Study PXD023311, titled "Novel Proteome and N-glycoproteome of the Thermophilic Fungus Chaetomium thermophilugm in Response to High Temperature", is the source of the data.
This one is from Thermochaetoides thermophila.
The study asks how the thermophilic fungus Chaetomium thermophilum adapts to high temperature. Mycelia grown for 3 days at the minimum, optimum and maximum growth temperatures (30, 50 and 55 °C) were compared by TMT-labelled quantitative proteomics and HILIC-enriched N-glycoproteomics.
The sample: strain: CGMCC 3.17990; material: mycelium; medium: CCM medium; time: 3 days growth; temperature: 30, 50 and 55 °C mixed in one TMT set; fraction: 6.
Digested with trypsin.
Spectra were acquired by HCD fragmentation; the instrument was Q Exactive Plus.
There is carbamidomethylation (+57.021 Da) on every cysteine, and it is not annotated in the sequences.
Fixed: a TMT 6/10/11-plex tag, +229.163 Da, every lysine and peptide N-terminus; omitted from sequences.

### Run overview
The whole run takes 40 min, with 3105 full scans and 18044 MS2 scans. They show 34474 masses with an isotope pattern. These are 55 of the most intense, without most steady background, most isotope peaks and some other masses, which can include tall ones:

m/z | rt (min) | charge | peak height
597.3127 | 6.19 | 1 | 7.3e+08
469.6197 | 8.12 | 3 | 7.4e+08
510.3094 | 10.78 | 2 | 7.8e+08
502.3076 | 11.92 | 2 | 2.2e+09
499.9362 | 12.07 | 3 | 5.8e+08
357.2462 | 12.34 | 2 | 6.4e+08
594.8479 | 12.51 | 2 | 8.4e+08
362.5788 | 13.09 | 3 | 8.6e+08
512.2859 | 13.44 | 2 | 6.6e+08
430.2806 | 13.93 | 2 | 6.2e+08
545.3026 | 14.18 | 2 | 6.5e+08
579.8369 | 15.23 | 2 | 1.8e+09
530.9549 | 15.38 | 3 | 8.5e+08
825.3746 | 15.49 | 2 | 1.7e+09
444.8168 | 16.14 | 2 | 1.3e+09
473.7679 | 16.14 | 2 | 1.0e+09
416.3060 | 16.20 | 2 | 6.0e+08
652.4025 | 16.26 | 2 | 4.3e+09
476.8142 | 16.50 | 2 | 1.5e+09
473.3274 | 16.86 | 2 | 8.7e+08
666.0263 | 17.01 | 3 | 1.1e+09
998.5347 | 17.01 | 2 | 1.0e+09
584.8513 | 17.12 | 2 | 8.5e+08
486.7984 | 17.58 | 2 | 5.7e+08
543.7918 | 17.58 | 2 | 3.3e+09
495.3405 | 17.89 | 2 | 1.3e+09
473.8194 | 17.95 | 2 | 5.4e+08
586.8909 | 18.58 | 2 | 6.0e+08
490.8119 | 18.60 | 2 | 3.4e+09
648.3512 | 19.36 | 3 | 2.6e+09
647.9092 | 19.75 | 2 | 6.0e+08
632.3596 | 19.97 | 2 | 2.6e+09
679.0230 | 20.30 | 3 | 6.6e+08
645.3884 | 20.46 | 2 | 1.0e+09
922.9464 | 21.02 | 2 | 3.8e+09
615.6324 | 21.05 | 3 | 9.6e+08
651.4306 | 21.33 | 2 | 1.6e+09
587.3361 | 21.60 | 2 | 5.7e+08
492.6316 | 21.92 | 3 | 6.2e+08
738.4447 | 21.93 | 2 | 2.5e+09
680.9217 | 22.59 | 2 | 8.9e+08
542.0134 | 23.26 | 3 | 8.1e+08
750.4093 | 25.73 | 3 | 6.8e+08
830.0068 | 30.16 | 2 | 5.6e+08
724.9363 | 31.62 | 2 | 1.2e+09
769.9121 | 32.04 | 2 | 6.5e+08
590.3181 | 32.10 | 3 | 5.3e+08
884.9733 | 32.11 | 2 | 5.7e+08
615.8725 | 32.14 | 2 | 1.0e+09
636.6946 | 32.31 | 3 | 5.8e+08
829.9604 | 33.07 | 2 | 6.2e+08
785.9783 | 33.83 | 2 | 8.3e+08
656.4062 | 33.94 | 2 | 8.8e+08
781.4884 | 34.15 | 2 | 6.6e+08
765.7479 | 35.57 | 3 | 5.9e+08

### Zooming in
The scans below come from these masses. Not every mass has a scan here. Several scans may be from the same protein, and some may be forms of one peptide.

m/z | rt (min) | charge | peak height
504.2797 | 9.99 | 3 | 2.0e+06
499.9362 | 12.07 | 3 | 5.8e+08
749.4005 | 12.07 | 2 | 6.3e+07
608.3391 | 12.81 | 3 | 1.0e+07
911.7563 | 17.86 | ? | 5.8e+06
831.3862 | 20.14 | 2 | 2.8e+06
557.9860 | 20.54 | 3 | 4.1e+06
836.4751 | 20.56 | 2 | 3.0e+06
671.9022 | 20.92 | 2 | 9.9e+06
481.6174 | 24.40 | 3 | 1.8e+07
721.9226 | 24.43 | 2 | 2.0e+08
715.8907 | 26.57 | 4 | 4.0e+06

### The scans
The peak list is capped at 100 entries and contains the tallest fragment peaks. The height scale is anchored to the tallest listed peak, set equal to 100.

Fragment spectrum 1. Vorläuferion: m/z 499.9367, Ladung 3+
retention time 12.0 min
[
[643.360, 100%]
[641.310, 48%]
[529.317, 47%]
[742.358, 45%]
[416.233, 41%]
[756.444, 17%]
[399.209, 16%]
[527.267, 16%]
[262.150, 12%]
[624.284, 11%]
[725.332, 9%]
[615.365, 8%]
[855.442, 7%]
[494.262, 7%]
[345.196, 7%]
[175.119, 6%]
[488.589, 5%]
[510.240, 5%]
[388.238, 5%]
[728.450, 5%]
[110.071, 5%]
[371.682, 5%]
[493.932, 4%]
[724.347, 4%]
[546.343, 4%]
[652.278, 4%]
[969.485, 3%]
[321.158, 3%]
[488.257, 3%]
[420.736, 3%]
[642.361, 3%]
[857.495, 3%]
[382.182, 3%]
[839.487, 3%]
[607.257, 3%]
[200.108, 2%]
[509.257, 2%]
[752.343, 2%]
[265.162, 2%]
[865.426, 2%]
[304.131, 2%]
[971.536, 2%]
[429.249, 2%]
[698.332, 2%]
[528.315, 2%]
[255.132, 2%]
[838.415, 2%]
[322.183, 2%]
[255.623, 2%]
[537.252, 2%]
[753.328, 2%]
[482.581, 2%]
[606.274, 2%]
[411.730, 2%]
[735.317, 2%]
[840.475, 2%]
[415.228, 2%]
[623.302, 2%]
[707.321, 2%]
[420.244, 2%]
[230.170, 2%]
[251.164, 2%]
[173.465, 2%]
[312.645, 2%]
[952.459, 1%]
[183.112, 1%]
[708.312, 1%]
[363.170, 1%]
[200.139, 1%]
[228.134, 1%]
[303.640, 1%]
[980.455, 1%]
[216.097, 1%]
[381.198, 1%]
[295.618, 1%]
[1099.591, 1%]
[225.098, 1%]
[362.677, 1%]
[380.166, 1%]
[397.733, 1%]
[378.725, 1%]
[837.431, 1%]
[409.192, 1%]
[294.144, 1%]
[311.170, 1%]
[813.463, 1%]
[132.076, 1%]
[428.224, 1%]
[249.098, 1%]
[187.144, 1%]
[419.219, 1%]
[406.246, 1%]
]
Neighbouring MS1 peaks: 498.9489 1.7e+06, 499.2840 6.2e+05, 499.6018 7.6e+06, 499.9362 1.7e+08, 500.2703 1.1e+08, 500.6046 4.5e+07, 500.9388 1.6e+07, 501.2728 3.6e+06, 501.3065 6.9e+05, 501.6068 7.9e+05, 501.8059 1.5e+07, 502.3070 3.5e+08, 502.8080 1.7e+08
Assignment: DALNLTNQHSR
ID confidence: 99%
Protein: Putative 60S ribosomal protein (CTHT_0070250, G0SHJ6, Chaetomium thermophilum)
Assignments:
175.119 y1
262.150 y2
399.209 y3
200.108 y3++
527.267 y4
641.310 y5
321.158 y5++
742.358 y6
371.682 y6++
855.442 y7
428.224 y7++
969.485 y8
345.196 b1
416.233 b2
529.317 b3
643.360 b4
756.444 b5
857.495 b6
971.536 b7
1099.591 b8
381.198 y3-H2O
382.182 y3-NH3
509.257 y4-H2O
510.240 y4-NH3
255.132 y4-H2O++
255.623 y4-NH3++
623.302 y5-H2O
624.284 y5-NH3
312.645 y5-NH3++
724.347 y6-H2O
725.332 y6-NH3
362.677 y6-H2O++
363.170 y6-NH3++
837.431 y7-H2O
838.415 y7-NH3
419.219 y7-H2O++
952.459 y8-NH3
839.487 b6-H2O
388.238 a2
615.365 a4
728.450 a5
493.932 p-H2O+++
494.262 p-NH3+++
200.139 int LN-CO
216.097 int TN
225.098 int HS
228.134 int LN
380.166 int NQH
110.071 H immonium
230.170 cleaved tag

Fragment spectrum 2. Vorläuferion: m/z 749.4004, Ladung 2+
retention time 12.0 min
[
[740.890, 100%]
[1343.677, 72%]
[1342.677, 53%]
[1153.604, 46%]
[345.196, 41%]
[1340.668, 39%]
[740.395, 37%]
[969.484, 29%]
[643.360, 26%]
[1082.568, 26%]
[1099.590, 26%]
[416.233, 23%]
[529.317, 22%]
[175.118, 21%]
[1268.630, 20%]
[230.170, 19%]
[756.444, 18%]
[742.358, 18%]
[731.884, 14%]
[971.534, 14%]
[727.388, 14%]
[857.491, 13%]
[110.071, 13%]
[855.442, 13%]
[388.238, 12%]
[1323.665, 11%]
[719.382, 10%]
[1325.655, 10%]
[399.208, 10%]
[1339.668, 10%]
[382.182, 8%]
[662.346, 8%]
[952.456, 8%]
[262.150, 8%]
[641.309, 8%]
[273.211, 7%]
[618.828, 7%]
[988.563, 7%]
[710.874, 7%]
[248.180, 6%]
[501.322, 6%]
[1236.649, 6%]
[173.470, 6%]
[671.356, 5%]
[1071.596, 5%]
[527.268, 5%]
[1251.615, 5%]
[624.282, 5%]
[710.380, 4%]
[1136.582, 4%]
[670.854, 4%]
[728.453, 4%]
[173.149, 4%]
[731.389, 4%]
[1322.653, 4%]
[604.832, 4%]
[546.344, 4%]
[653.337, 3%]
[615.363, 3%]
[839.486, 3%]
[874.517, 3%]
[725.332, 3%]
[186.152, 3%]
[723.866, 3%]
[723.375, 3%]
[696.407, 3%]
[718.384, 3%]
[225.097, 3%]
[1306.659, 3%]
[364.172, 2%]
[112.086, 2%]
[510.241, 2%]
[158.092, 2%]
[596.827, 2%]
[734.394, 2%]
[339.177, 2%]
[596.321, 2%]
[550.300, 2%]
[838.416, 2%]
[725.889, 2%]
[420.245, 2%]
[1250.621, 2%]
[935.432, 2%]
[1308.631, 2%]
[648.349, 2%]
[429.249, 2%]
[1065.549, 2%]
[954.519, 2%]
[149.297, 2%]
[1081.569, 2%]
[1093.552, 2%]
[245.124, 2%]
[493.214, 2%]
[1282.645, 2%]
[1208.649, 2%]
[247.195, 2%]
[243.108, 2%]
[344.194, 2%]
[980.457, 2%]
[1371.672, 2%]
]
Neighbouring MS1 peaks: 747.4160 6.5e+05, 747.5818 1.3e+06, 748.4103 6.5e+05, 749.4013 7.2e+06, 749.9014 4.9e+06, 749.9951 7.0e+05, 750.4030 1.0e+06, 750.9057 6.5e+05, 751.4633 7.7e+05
The same neutral mass as scan 1, at another charge and at about the same time. The peaks in common include that scan's y1, y2, y3, y4, y5, y6, y7 and y8.
Assignment: DALNLTNQHSR
ID confidence: 99%
Protein: Putative 60S ribosomal protein (CTHT_0070250, G0SHJ6, Chaetomium thermophilum)
Assignments:
175.118 y1
262.150 y2
399.208 y3
527.268 y4
641.309 y5
742.358 y6
855.442 y7
969.484 y8
1082.568 y9
1153.604 y10
345.196 b1
416.233 b2
529.317 b3
643.360 b4
756.444 b5
857.491 b6
971.534 b7
1099.590 b8
1236.649 b9
618.828 b9++
662.346 b10++
158.092 y1-NH3
245.124 y2-NH3
382.182 y3-NH3
510.241 y4-NH3
624.282 y5-NH3
725.332 y6-NH3
838.416 y7-NH3
952.456 y8-NH3
1065.549 y9-NH3
1136.582 y10-NH3
839.486 b6-H2O
1306.659 b10-NH3
653.337 b10-H2O++
388.238 a2
501.322 a3
615.363 a4
728.453 a5
1071.596 a8
1208.649 a9
740.395 p-H2O++
740.890 p-NH3++
225.097 int HS
243.108 int NQ
110.071 H immonium
112.086 R-NH3 immonium
230.170 cleaved tag

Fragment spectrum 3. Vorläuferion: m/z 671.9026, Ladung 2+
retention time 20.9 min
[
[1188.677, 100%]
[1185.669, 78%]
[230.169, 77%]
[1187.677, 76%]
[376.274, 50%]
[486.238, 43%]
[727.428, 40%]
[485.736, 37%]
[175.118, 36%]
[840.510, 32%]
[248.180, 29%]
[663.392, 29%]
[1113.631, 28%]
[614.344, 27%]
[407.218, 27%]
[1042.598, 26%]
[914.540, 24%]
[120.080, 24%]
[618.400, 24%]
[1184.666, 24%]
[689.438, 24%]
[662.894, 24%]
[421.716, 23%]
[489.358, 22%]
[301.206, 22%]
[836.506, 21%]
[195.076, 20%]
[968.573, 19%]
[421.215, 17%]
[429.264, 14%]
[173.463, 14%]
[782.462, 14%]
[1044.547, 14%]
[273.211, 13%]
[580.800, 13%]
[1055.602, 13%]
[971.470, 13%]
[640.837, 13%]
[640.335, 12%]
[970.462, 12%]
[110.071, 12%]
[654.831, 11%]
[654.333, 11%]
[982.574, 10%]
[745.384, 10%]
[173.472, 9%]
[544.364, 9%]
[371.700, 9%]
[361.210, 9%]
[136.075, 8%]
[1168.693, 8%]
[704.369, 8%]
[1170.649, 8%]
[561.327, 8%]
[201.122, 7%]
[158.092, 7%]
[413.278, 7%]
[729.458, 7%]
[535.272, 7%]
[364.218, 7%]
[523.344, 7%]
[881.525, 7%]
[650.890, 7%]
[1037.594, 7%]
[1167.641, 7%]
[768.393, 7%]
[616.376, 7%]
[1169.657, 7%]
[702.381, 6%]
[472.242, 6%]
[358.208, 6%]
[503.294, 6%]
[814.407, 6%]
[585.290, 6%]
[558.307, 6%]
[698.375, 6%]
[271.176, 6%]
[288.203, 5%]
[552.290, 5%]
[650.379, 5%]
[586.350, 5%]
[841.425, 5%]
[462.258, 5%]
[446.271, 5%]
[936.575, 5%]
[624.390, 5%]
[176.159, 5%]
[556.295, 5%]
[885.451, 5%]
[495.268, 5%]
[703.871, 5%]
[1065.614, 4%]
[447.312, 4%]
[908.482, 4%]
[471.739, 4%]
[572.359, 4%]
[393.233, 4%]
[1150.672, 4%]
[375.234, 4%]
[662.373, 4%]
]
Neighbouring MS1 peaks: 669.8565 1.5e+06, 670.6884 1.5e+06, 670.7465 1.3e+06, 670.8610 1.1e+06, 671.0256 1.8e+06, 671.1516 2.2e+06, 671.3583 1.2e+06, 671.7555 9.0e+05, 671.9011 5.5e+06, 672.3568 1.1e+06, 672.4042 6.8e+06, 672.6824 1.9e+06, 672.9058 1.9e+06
Assignment: AQGQLLQSLR
ID confidence: 99%
Protein: mRNA-capping enzyme subunit alpha (CTHT_0023020, G0S4P1, Chaetomium thermophilum)
Assignments:
175.118 y1
288.203 y2
375.234 y3
503.294 y4
616.376 y5
729.458 y6
914.540 y8
1042.598 y9
301.206 b1
429.264 b2
614.344 b4
727.428 b5
840.510 b6
968.573 b7
1055.602 b8
1168.693 b9
158.092 y1-NH3
271.176 y2-NH3
358.208 y3-NH3
1037.594 b8-H2O
1150.672 b9-H2O
273.211 a1
586.350 a4
662.894 p-H2O++
663.392 p-NH3++
230.169 cleaved tag
Looks chimeric with: MTVGTTFK, 2+, precursor 671.89. Ions: y1 376.274, b2 462.258, y2 523.344, b3 561.327, y3 624.390, y5 782.462, y6 881.525, y7 982.574

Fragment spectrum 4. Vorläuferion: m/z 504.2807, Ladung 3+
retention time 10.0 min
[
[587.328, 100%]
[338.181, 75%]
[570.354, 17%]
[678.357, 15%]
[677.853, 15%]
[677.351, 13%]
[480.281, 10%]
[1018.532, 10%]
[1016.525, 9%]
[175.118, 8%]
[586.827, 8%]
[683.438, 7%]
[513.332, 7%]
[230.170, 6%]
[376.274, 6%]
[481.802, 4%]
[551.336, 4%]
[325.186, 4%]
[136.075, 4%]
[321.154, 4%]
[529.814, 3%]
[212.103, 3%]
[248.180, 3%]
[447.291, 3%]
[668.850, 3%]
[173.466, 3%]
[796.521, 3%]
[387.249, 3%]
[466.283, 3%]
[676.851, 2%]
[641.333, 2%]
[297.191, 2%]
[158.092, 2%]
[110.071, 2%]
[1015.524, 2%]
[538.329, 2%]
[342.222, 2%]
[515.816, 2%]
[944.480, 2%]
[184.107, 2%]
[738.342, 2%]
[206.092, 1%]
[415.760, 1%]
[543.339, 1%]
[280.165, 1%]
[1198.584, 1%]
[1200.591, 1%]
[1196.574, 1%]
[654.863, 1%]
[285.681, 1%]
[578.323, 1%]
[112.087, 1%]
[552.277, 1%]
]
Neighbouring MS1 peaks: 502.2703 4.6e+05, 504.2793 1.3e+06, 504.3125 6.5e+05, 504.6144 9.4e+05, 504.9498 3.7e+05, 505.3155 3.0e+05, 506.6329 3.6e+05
Assignment: GKEGEVDYR
ID confidence: 99%
Protein: Glutamyl-tRNA(Gln) amidotransferase subunit B, mitochondrial (CTHT_0000490, G0RXV1, Chaetomium thermophilum)
Assignments:
175.118 y1
338.181 y2
552.277 y4
738.342 y6
387.249 b3++
415.760 b4++
480.281 b5++
529.814 b6++
587.328 b7++
158.092 y1-NH3
321.154 y2-NH3
578.323 b7-H2O++
112.087 R-NH3 immonium
136.075 Y immonium
230.170 cleaved tag

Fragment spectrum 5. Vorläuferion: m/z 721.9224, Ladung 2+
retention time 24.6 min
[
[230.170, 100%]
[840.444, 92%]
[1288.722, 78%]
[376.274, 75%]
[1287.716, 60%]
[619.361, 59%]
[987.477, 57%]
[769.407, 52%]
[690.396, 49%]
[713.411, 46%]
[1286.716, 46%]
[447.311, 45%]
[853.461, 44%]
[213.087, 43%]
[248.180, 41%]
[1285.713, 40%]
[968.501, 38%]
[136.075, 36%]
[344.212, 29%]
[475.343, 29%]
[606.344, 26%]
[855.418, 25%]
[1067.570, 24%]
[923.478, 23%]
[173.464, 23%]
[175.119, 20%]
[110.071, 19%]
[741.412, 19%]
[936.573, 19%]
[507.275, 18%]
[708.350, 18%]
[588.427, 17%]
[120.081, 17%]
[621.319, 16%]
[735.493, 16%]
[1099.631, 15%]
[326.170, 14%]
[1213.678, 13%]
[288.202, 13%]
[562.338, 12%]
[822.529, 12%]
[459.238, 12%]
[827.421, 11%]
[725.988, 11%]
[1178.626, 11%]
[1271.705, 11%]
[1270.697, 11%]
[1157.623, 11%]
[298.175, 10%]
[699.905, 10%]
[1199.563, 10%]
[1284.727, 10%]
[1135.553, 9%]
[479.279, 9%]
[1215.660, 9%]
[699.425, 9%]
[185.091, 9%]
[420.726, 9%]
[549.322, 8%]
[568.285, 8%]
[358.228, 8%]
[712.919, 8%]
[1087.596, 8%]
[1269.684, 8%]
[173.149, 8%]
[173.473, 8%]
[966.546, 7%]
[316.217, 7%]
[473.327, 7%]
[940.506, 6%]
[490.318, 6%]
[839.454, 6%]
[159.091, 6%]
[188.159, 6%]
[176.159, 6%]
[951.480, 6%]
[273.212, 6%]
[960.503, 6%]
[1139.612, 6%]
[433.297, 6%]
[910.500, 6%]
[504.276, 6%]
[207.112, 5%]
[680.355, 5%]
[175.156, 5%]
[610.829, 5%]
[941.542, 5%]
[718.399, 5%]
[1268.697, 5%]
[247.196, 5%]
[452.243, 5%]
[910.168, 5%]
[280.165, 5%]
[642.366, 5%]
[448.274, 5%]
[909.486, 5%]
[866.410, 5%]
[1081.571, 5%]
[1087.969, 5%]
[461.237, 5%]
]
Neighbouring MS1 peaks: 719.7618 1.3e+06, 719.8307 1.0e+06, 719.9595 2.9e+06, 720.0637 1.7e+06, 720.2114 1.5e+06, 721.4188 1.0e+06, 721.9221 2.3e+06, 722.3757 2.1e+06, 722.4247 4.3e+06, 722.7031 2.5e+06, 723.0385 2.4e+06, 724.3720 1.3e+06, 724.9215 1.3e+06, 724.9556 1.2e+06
Assignment: NYNSFLVK
ID confidence: 99%
Protein: Putative 60S ribosomal protein (CTHT_0070250, G0SHJ6, Chaetomium thermophilum)
Assignments:
376.274 y1
475.343 y2
588.427 y3
735.493 y4
822.529 y5
936.573 y6
1099.631 y7
344.212 b1
507.275 b2
621.319 b3
708.350 b4
855.418 b5
968.501 b6
1067.570 b7
951.480 b6-NH3
316.217 a1
479.279 a2
680.355 a4
827.421 a5
940.506 a6
712.919 p-H2O++
713.411 p-NH3++
120.081 F immonium
136.075 Y immonium
230.170 cleaved tag

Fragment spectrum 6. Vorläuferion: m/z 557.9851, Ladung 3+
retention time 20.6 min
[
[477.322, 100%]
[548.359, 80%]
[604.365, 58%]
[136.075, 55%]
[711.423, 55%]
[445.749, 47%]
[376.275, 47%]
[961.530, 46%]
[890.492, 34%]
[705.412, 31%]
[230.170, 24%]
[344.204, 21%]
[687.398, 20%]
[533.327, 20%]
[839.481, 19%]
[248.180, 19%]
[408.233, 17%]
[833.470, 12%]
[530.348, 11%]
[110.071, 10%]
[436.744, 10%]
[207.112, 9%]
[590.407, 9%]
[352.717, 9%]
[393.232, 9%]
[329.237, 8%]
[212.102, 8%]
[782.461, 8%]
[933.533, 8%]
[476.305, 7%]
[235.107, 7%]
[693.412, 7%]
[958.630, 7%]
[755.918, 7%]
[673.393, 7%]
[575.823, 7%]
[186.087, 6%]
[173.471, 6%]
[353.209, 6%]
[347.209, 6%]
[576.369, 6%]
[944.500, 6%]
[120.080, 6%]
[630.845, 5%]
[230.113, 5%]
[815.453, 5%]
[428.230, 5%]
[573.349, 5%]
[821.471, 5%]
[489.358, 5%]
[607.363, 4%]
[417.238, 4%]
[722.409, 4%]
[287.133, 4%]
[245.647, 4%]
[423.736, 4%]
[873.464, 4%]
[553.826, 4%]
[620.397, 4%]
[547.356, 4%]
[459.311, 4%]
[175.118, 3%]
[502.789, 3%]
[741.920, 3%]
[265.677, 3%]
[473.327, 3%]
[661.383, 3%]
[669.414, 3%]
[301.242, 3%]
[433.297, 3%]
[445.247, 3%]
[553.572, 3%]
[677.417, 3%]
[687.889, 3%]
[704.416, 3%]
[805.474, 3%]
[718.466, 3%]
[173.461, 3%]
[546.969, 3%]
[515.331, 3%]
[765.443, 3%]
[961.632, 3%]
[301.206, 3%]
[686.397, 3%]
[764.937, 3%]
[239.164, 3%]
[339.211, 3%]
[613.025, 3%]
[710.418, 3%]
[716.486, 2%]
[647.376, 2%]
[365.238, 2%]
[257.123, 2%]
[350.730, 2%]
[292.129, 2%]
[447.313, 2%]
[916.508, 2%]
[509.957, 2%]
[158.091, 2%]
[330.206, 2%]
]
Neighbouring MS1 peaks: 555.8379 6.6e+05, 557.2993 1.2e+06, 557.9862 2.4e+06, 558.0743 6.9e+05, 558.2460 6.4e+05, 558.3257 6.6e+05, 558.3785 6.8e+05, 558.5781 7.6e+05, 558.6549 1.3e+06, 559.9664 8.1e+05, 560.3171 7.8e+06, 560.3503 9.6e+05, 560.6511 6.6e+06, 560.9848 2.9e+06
Assignment: VFGATQGAYATK
ID confidence: 99%
Protein: thioredoxin-disulfide reductase (NADPH) (CTHT_0059240, G0SD78, Chaetomium thermophilum)
Assignments:
376.275 y1
477.322 y2
239.164 y2++
548.359 y3
711.423 y4
782.461 y5
839.481 y6
329.237 b1
476.305 b2
533.327 b3
604.365 b4
705.412 b5
833.470 b6
890.492 b7
961.530 b8
459.311 y2-H2O
530.348 y3-H2O
265.677 y3-H2O++
693.412 y4-H2O
347.209 y4-H2O++
821.471 y6-H2O
687.398 b5-H2O
815.453 b6-H2O
873.464 b7-NH3
944.500 b8-NH3
301.242 a1
576.369 a4
677.417 a5
805.474 a6
933.533 a8
158.091 int QG-CO
186.087 int QG
207.112 int AY-CO
212.102 int TQ-H2O
230.113 int TQ
235.107 int AY
257.123 int QGA
287.133 int TQG
292.129 int GAY
120.080 F immonium
136.075 Y immonium
230.170 cleaved tag

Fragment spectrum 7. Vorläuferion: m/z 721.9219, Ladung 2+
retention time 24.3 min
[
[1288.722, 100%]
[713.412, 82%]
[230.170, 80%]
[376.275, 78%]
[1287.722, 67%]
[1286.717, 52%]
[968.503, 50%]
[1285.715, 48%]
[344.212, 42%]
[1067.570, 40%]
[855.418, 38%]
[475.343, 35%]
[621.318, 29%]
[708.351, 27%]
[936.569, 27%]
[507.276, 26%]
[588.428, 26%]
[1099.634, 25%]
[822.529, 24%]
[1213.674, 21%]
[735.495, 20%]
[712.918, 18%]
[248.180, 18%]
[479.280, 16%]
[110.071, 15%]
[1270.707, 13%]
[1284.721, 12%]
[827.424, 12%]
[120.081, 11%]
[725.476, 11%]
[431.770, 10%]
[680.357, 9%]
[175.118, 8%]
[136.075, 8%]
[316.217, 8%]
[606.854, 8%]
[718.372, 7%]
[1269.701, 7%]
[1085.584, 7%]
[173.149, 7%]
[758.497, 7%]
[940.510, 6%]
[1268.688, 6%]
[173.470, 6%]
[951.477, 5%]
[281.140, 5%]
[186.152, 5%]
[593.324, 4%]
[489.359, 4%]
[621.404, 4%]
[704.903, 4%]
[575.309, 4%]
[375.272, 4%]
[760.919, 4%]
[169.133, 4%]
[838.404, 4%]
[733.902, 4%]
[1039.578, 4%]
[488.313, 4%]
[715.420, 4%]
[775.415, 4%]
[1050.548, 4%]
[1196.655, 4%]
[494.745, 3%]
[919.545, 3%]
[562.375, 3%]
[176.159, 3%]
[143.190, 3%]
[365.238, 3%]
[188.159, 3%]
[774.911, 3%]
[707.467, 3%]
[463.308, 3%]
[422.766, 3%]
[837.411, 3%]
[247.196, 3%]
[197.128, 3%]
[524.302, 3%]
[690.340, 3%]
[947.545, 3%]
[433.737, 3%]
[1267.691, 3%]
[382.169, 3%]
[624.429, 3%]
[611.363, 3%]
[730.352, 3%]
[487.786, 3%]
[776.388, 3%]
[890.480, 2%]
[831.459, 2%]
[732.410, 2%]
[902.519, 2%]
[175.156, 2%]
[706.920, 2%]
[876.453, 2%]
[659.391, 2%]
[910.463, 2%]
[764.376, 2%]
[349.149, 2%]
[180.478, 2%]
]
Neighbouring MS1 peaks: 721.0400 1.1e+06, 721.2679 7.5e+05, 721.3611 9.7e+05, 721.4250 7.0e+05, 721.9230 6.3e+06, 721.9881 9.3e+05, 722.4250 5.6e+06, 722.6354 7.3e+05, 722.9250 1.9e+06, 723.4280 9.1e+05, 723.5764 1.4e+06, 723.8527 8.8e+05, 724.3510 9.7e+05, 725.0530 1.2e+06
The same precursor as scan 5 and at about the same time. Shared peaks include scan 5's b7, y1, y2, y3, y4, y5, y6 and y7.
Assignment: NYNSFLVK
ID confidence: 99%
Protein: Putative 60S ribosomal protein (CTHT_0070250, G0SHJ6, Chaetomium thermophilum)
Assignments:
376.275 y1
475.343 y2
588.428 y3
735.495 y4
822.529 y5
936.569 y6
1099.634 y7
344.212 b1
507.276 b2
621.318 b3
708.351 b4
855.418 b5
968.503 b6
1067.570 b7
919.545 y6-NH3
690.340 b4-H2O
837.411 b5-H2O
951.477 b6-NH3
1050.548 b7-NH3
316.217 a1
479.280 a2
593.324 a3
680.357 a4
827.424 a5
940.510 a6
1039.578 a7
712.918 p-H2O++
713.412 p-NH3++
349.149 int NSF
120.081 F immonium
136.075 Y immonium
230.170 cleaved tag

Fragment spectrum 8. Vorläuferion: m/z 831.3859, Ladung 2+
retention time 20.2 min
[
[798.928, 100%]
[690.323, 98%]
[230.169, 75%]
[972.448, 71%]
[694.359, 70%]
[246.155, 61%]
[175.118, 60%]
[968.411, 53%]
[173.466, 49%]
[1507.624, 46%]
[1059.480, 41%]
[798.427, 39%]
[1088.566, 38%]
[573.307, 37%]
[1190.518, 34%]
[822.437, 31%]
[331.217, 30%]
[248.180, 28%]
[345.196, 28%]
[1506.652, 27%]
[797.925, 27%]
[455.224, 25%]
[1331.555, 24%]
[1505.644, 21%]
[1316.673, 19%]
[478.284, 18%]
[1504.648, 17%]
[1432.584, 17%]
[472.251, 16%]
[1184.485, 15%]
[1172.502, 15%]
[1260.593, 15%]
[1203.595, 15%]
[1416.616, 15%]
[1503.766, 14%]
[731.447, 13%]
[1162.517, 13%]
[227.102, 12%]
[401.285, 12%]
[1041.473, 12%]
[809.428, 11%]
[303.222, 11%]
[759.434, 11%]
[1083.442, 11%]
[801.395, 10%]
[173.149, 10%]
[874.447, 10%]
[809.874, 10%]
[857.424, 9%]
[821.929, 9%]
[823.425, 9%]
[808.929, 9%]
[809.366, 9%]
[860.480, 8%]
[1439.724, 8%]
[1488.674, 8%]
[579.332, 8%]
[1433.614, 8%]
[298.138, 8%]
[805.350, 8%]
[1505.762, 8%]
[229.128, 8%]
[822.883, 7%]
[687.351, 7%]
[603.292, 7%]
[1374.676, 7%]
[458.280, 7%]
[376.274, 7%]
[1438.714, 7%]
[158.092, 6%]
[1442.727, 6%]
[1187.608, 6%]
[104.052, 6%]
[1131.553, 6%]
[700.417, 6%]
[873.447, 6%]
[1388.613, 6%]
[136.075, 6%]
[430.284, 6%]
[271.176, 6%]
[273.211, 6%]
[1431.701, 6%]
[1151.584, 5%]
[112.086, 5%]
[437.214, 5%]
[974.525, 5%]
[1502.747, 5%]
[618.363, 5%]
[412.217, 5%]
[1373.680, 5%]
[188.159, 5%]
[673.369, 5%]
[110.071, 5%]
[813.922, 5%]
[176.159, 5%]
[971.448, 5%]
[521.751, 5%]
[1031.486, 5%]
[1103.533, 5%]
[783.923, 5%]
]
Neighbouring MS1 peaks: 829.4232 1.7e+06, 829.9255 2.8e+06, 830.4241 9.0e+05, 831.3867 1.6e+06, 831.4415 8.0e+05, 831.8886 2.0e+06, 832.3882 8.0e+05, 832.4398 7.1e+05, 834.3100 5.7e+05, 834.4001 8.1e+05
Assignment: TFTDYDSMPEAR
ID confidence: 99%
Protein: mRNA-capping enzyme subunit alpha (CTHT_0023020, G0S4P1, Chaetomium thermophilum)
Assignments:
175.118 y1
246.155 y2
472.251 y4
603.292 y5
690.323 y6
805.350 y7
968.411 y8
1083.442 y9
1184.485 y10
1331.555 y11
331.217 b1
478.284 b2
579.332 b3
694.359 b4
857.424 b5
972.448 b6
1059.480 b7
1190.518 b8
1416.616 b10
158.092 y1-NH3
229.128 y2-NH3
455.224 y4-NH3
1041.473 b7-H2O
1172.502 b8-H2O
303.222 a1
1031.486 a7
1388.613 a10
227.102 int PE
298.138 int PEA
104.052 M immonium
112.086 R-NH3 immonium
136.075 Y immonium
230.169 cleaved tag

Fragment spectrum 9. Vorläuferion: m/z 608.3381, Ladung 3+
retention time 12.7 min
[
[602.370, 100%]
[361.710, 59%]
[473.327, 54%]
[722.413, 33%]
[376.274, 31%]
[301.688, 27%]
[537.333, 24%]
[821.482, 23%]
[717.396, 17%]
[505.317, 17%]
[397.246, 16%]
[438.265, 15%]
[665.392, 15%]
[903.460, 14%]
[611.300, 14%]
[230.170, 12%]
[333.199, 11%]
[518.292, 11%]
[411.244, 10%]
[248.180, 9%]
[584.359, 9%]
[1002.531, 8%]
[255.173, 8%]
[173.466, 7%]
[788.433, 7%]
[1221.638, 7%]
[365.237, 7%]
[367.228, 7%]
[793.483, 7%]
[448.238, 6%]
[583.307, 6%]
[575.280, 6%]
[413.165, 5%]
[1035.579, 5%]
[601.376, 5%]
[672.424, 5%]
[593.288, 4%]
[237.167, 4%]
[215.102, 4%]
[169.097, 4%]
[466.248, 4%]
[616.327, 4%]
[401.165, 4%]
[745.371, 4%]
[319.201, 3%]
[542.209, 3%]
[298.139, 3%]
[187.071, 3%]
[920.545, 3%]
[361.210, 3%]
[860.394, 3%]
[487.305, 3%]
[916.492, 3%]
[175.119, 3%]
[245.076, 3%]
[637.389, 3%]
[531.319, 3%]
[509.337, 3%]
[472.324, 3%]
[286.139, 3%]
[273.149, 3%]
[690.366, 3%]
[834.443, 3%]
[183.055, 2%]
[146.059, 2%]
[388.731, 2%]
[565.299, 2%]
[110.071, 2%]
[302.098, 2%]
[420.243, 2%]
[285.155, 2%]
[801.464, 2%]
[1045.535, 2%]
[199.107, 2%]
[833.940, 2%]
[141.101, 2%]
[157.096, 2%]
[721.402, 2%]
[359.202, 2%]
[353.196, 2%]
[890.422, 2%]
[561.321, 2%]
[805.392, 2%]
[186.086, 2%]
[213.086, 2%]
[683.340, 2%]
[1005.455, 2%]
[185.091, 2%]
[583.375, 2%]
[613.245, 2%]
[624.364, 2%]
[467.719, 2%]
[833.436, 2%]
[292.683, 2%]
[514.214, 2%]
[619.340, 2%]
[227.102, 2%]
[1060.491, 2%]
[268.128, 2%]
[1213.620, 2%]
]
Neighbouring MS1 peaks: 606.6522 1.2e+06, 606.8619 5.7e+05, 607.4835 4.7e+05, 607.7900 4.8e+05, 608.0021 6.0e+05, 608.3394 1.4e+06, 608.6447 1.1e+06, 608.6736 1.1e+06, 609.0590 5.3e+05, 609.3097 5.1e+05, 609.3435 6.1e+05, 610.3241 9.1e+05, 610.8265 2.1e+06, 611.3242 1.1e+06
Assignment: HAVQGVVDADPEK
ID confidence: 99%
Protein: mRNA-capping enzyme subunit alpha (CTHT_0023020, G0S4P1, Chaetomium thermophilum)
Assignments:
376.274 y1
505.317 y2
602.370 y3
301.688 y3++
717.396 y4
359.202 y4++
788.433 y5
903.460 y6
1002.531 y7
367.228 b1
438.265 b2
537.333 b3
665.392 b4
333.199 b4++
722.413 b5
361.710 b5++
821.482 b6
411.244 b6++
920.545 b7
1035.579 b8
518.292 b8++
1221.638 b10
487.305 y2-H2O
584.359 y3-H2O
292.683 y3-H2O++
353.196 b5-NH3++
509.337 a3
793.483 a6
157.096 int GV
185.091 int DP-CO
186.086 int QG
187.071 int DA
199.107 int PE-CO
213.086 int DP
215.102 int VD
227.102 int PE
285.155 int VQG
286.139 int VDA
302.098 int DAD
401.165 int VDAD
413.165 int ADPE
110.071 H immonium
230.170 cleaved tag

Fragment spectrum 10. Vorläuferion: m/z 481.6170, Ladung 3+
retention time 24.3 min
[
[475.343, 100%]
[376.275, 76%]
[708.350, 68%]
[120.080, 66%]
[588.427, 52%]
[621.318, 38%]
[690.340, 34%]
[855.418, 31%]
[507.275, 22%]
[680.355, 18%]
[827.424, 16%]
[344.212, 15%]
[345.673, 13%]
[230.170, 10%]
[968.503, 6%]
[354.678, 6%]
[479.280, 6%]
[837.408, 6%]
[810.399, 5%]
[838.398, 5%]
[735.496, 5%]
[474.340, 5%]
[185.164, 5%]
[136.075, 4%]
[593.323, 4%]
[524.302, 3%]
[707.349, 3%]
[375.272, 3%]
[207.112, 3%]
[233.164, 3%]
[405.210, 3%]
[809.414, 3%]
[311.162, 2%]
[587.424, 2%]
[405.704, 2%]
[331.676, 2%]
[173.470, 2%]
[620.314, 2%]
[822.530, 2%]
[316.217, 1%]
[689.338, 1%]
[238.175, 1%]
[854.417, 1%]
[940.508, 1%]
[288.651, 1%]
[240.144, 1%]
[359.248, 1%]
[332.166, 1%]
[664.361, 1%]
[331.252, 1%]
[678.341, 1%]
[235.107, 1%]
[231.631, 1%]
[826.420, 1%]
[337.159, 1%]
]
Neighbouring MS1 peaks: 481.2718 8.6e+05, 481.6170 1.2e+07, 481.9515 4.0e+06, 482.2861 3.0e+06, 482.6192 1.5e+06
The same neutral mass as scan 7, in a different charge state and at about the same time. Shared peaks include scan 7's b4, b5, b6, y1, y2, y3, y4 and y5.
Assignment: NYNSFLVK
ID confidence: 99%
Protein: Putative 60S ribosomal protein (CTHT_0070250, G0SHJ6, Chaetomium thermophilum)
Assignments:
376.275 y1
475.343 y2
238.175 y2++
588.427 y3
735.496 y4
822.530 y5
344.212 b1
507.275 b2
621.318 b3
708.350 b4
855.418 b5
968.503 b6
359.248 y1-NH3
690.340 b4-H2O
837.408 b5-H2O
838.398 b5-NH3
316.217 a1
479.280 a2
593.323 a3
680.355 a4
827.424 a5
940.508 a6
207.112 int SF-CO
235.107 int SF
120.080 F immonium
136.075 Y immonium
230.170 cleaved tag

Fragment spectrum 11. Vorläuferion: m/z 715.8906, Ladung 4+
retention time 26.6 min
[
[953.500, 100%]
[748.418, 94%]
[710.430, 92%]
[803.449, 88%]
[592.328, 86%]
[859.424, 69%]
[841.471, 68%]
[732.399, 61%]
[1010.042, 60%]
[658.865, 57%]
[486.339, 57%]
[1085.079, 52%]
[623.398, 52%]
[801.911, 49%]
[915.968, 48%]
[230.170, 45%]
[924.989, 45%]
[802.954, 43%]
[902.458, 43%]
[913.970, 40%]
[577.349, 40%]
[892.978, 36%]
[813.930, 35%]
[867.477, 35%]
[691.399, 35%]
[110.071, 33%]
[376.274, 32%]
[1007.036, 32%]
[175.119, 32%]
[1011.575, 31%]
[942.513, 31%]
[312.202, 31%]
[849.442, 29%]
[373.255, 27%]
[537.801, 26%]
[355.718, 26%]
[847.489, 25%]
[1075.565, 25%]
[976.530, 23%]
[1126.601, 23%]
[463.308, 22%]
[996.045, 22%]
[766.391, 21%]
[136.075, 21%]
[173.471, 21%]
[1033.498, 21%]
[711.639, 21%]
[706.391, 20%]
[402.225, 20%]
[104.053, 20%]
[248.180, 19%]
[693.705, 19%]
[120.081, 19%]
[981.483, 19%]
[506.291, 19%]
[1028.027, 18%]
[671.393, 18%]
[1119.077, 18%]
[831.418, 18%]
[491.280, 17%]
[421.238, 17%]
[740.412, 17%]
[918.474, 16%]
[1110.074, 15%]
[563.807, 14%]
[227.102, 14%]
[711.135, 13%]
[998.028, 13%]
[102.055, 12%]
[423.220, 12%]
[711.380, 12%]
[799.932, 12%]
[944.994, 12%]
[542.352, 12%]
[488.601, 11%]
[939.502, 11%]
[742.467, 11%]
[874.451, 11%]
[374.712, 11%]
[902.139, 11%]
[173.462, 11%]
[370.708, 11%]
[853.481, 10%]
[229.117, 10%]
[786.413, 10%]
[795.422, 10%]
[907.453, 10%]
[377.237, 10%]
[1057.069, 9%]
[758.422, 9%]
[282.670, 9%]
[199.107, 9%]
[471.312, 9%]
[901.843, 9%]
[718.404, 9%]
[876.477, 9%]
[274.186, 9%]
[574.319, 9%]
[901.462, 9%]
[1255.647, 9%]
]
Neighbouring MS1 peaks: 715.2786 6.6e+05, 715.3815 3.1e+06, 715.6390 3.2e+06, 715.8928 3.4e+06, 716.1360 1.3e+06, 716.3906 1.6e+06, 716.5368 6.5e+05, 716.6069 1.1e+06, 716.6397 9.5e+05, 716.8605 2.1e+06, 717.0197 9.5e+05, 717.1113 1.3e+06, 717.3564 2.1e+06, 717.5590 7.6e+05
Assignment: FNTVGVEVKGDEN[Deamidated]GLMSHLVVR picked at isotope +1
ID confidence: 90%
Protein: thioredoxin-disulfide reductase (NADPH) (CTHT_0059240, G0SD78, Chaetomium thermophilum)
Assignments:
175.119 y1
274.186 y2
373.255 y3
486.339 y4
623.398 y5
312.202 y5++
710.430 y6
355.718 y6++
841.471 y7
421.238 y7++
1011.575 y9
506.291 y9++
1126.601 y10
563.807 y10++
1255.647 y11
892.978 y14++
942.513 y15++
1007.036 y16++
1085.079 y18++
377.237 b1
491.280 b2
592.328 b3
691.399 b4
748.418 b5
847.489 b6
976.530 b7
802.954 b11++
867.477 b12++
924.989 b13++
953.500 b14++
1010.042 b15++
1075.565 b16++
1119.077 b17++
998.028 y16-H2O++
574.319 b3-H2O
944.994 b14-NH3++
1110.074 b17-H2O++
711.135 p-H2O++++
711.380 p-NH3++++
229.117 int VE
102.055 E immonium
104.053 M immonium
110.071 H immonium
120.081 F immonium
230.170 cleaved tag
803.449 b11++ M+1

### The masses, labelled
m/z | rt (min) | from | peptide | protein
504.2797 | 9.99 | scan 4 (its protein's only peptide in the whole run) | GKEGEVDYR | Glutamyl-tRNA(Gln) amidotransferase subunit B, mitochondrial (G0RXV1) (rests on one peptide)
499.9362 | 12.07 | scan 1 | DALNLTNQHSR | Putative 60S ribosomal protein (G0SHJ6)
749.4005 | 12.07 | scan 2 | DALNLTNQHSR | Putative 60S ribosomal protein (G0SHJ6)
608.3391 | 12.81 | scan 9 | HAVQGVVDADPEK | mRNA-capping enzyme subunit alpha (G0S4P1)
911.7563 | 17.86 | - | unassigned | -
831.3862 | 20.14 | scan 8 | TFTDYDSMPEAR | mRNA-capping enzyme subunit alpha (G0S4P1)
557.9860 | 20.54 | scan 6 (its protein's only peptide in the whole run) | VFGATQGAYATK | thioredoxin-disulfide reductase (NADPH) (G0SD78) (rests on one peptide)
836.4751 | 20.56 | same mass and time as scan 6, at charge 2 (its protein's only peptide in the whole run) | VFGATQGAYATK | thioredoxin-disulfide reductase (NADPH) (G0SD78) (rests on one peptide)
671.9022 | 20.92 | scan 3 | AQGQLLQSLR | mRNA-capping enzyme subunit alpha (G0S4P1)
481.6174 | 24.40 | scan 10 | NYNSFLVK | Putative 60S ribosomal protein (G0SHJ6)
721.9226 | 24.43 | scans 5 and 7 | NYNSFLVK | Putative 60S ribosomal protein (G0SHJ6)
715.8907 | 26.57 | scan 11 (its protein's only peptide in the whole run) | FNTVGVEVKGDEN[Deamidated]GLMSHLVVR picked at isotope +1 | thioredoxin-disulfide reductase (NADPH) (G0SD78) (rests on one peptide)

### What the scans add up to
- Scans 1, 2, 5, 7 and 10: 2 peptides of Putative 60S ribosomal protein (CTHT_0070250, G0SHJ6, Chaetomium thermophilum). These scans cover residues 15-22 and 31-41 of its 147 residues.
- Scans 3, 8 and 9: 3 peptides of mRNA-capping enzyme subunit alpha (CTHT_0023020, G0S4P1, Chaetomium thermophilum). These scans cover residues 522-534, 662-671 and 921-932 of its 1043 residues.
- Scans 6 and 11: 2 peptides of thioredoxin-disulfide reductase (NADPH) (CTHT_0059240, G0SD78, Chaetomium thermophilum). These scans cover residues 88-99 and 570-591 of its 694 residues.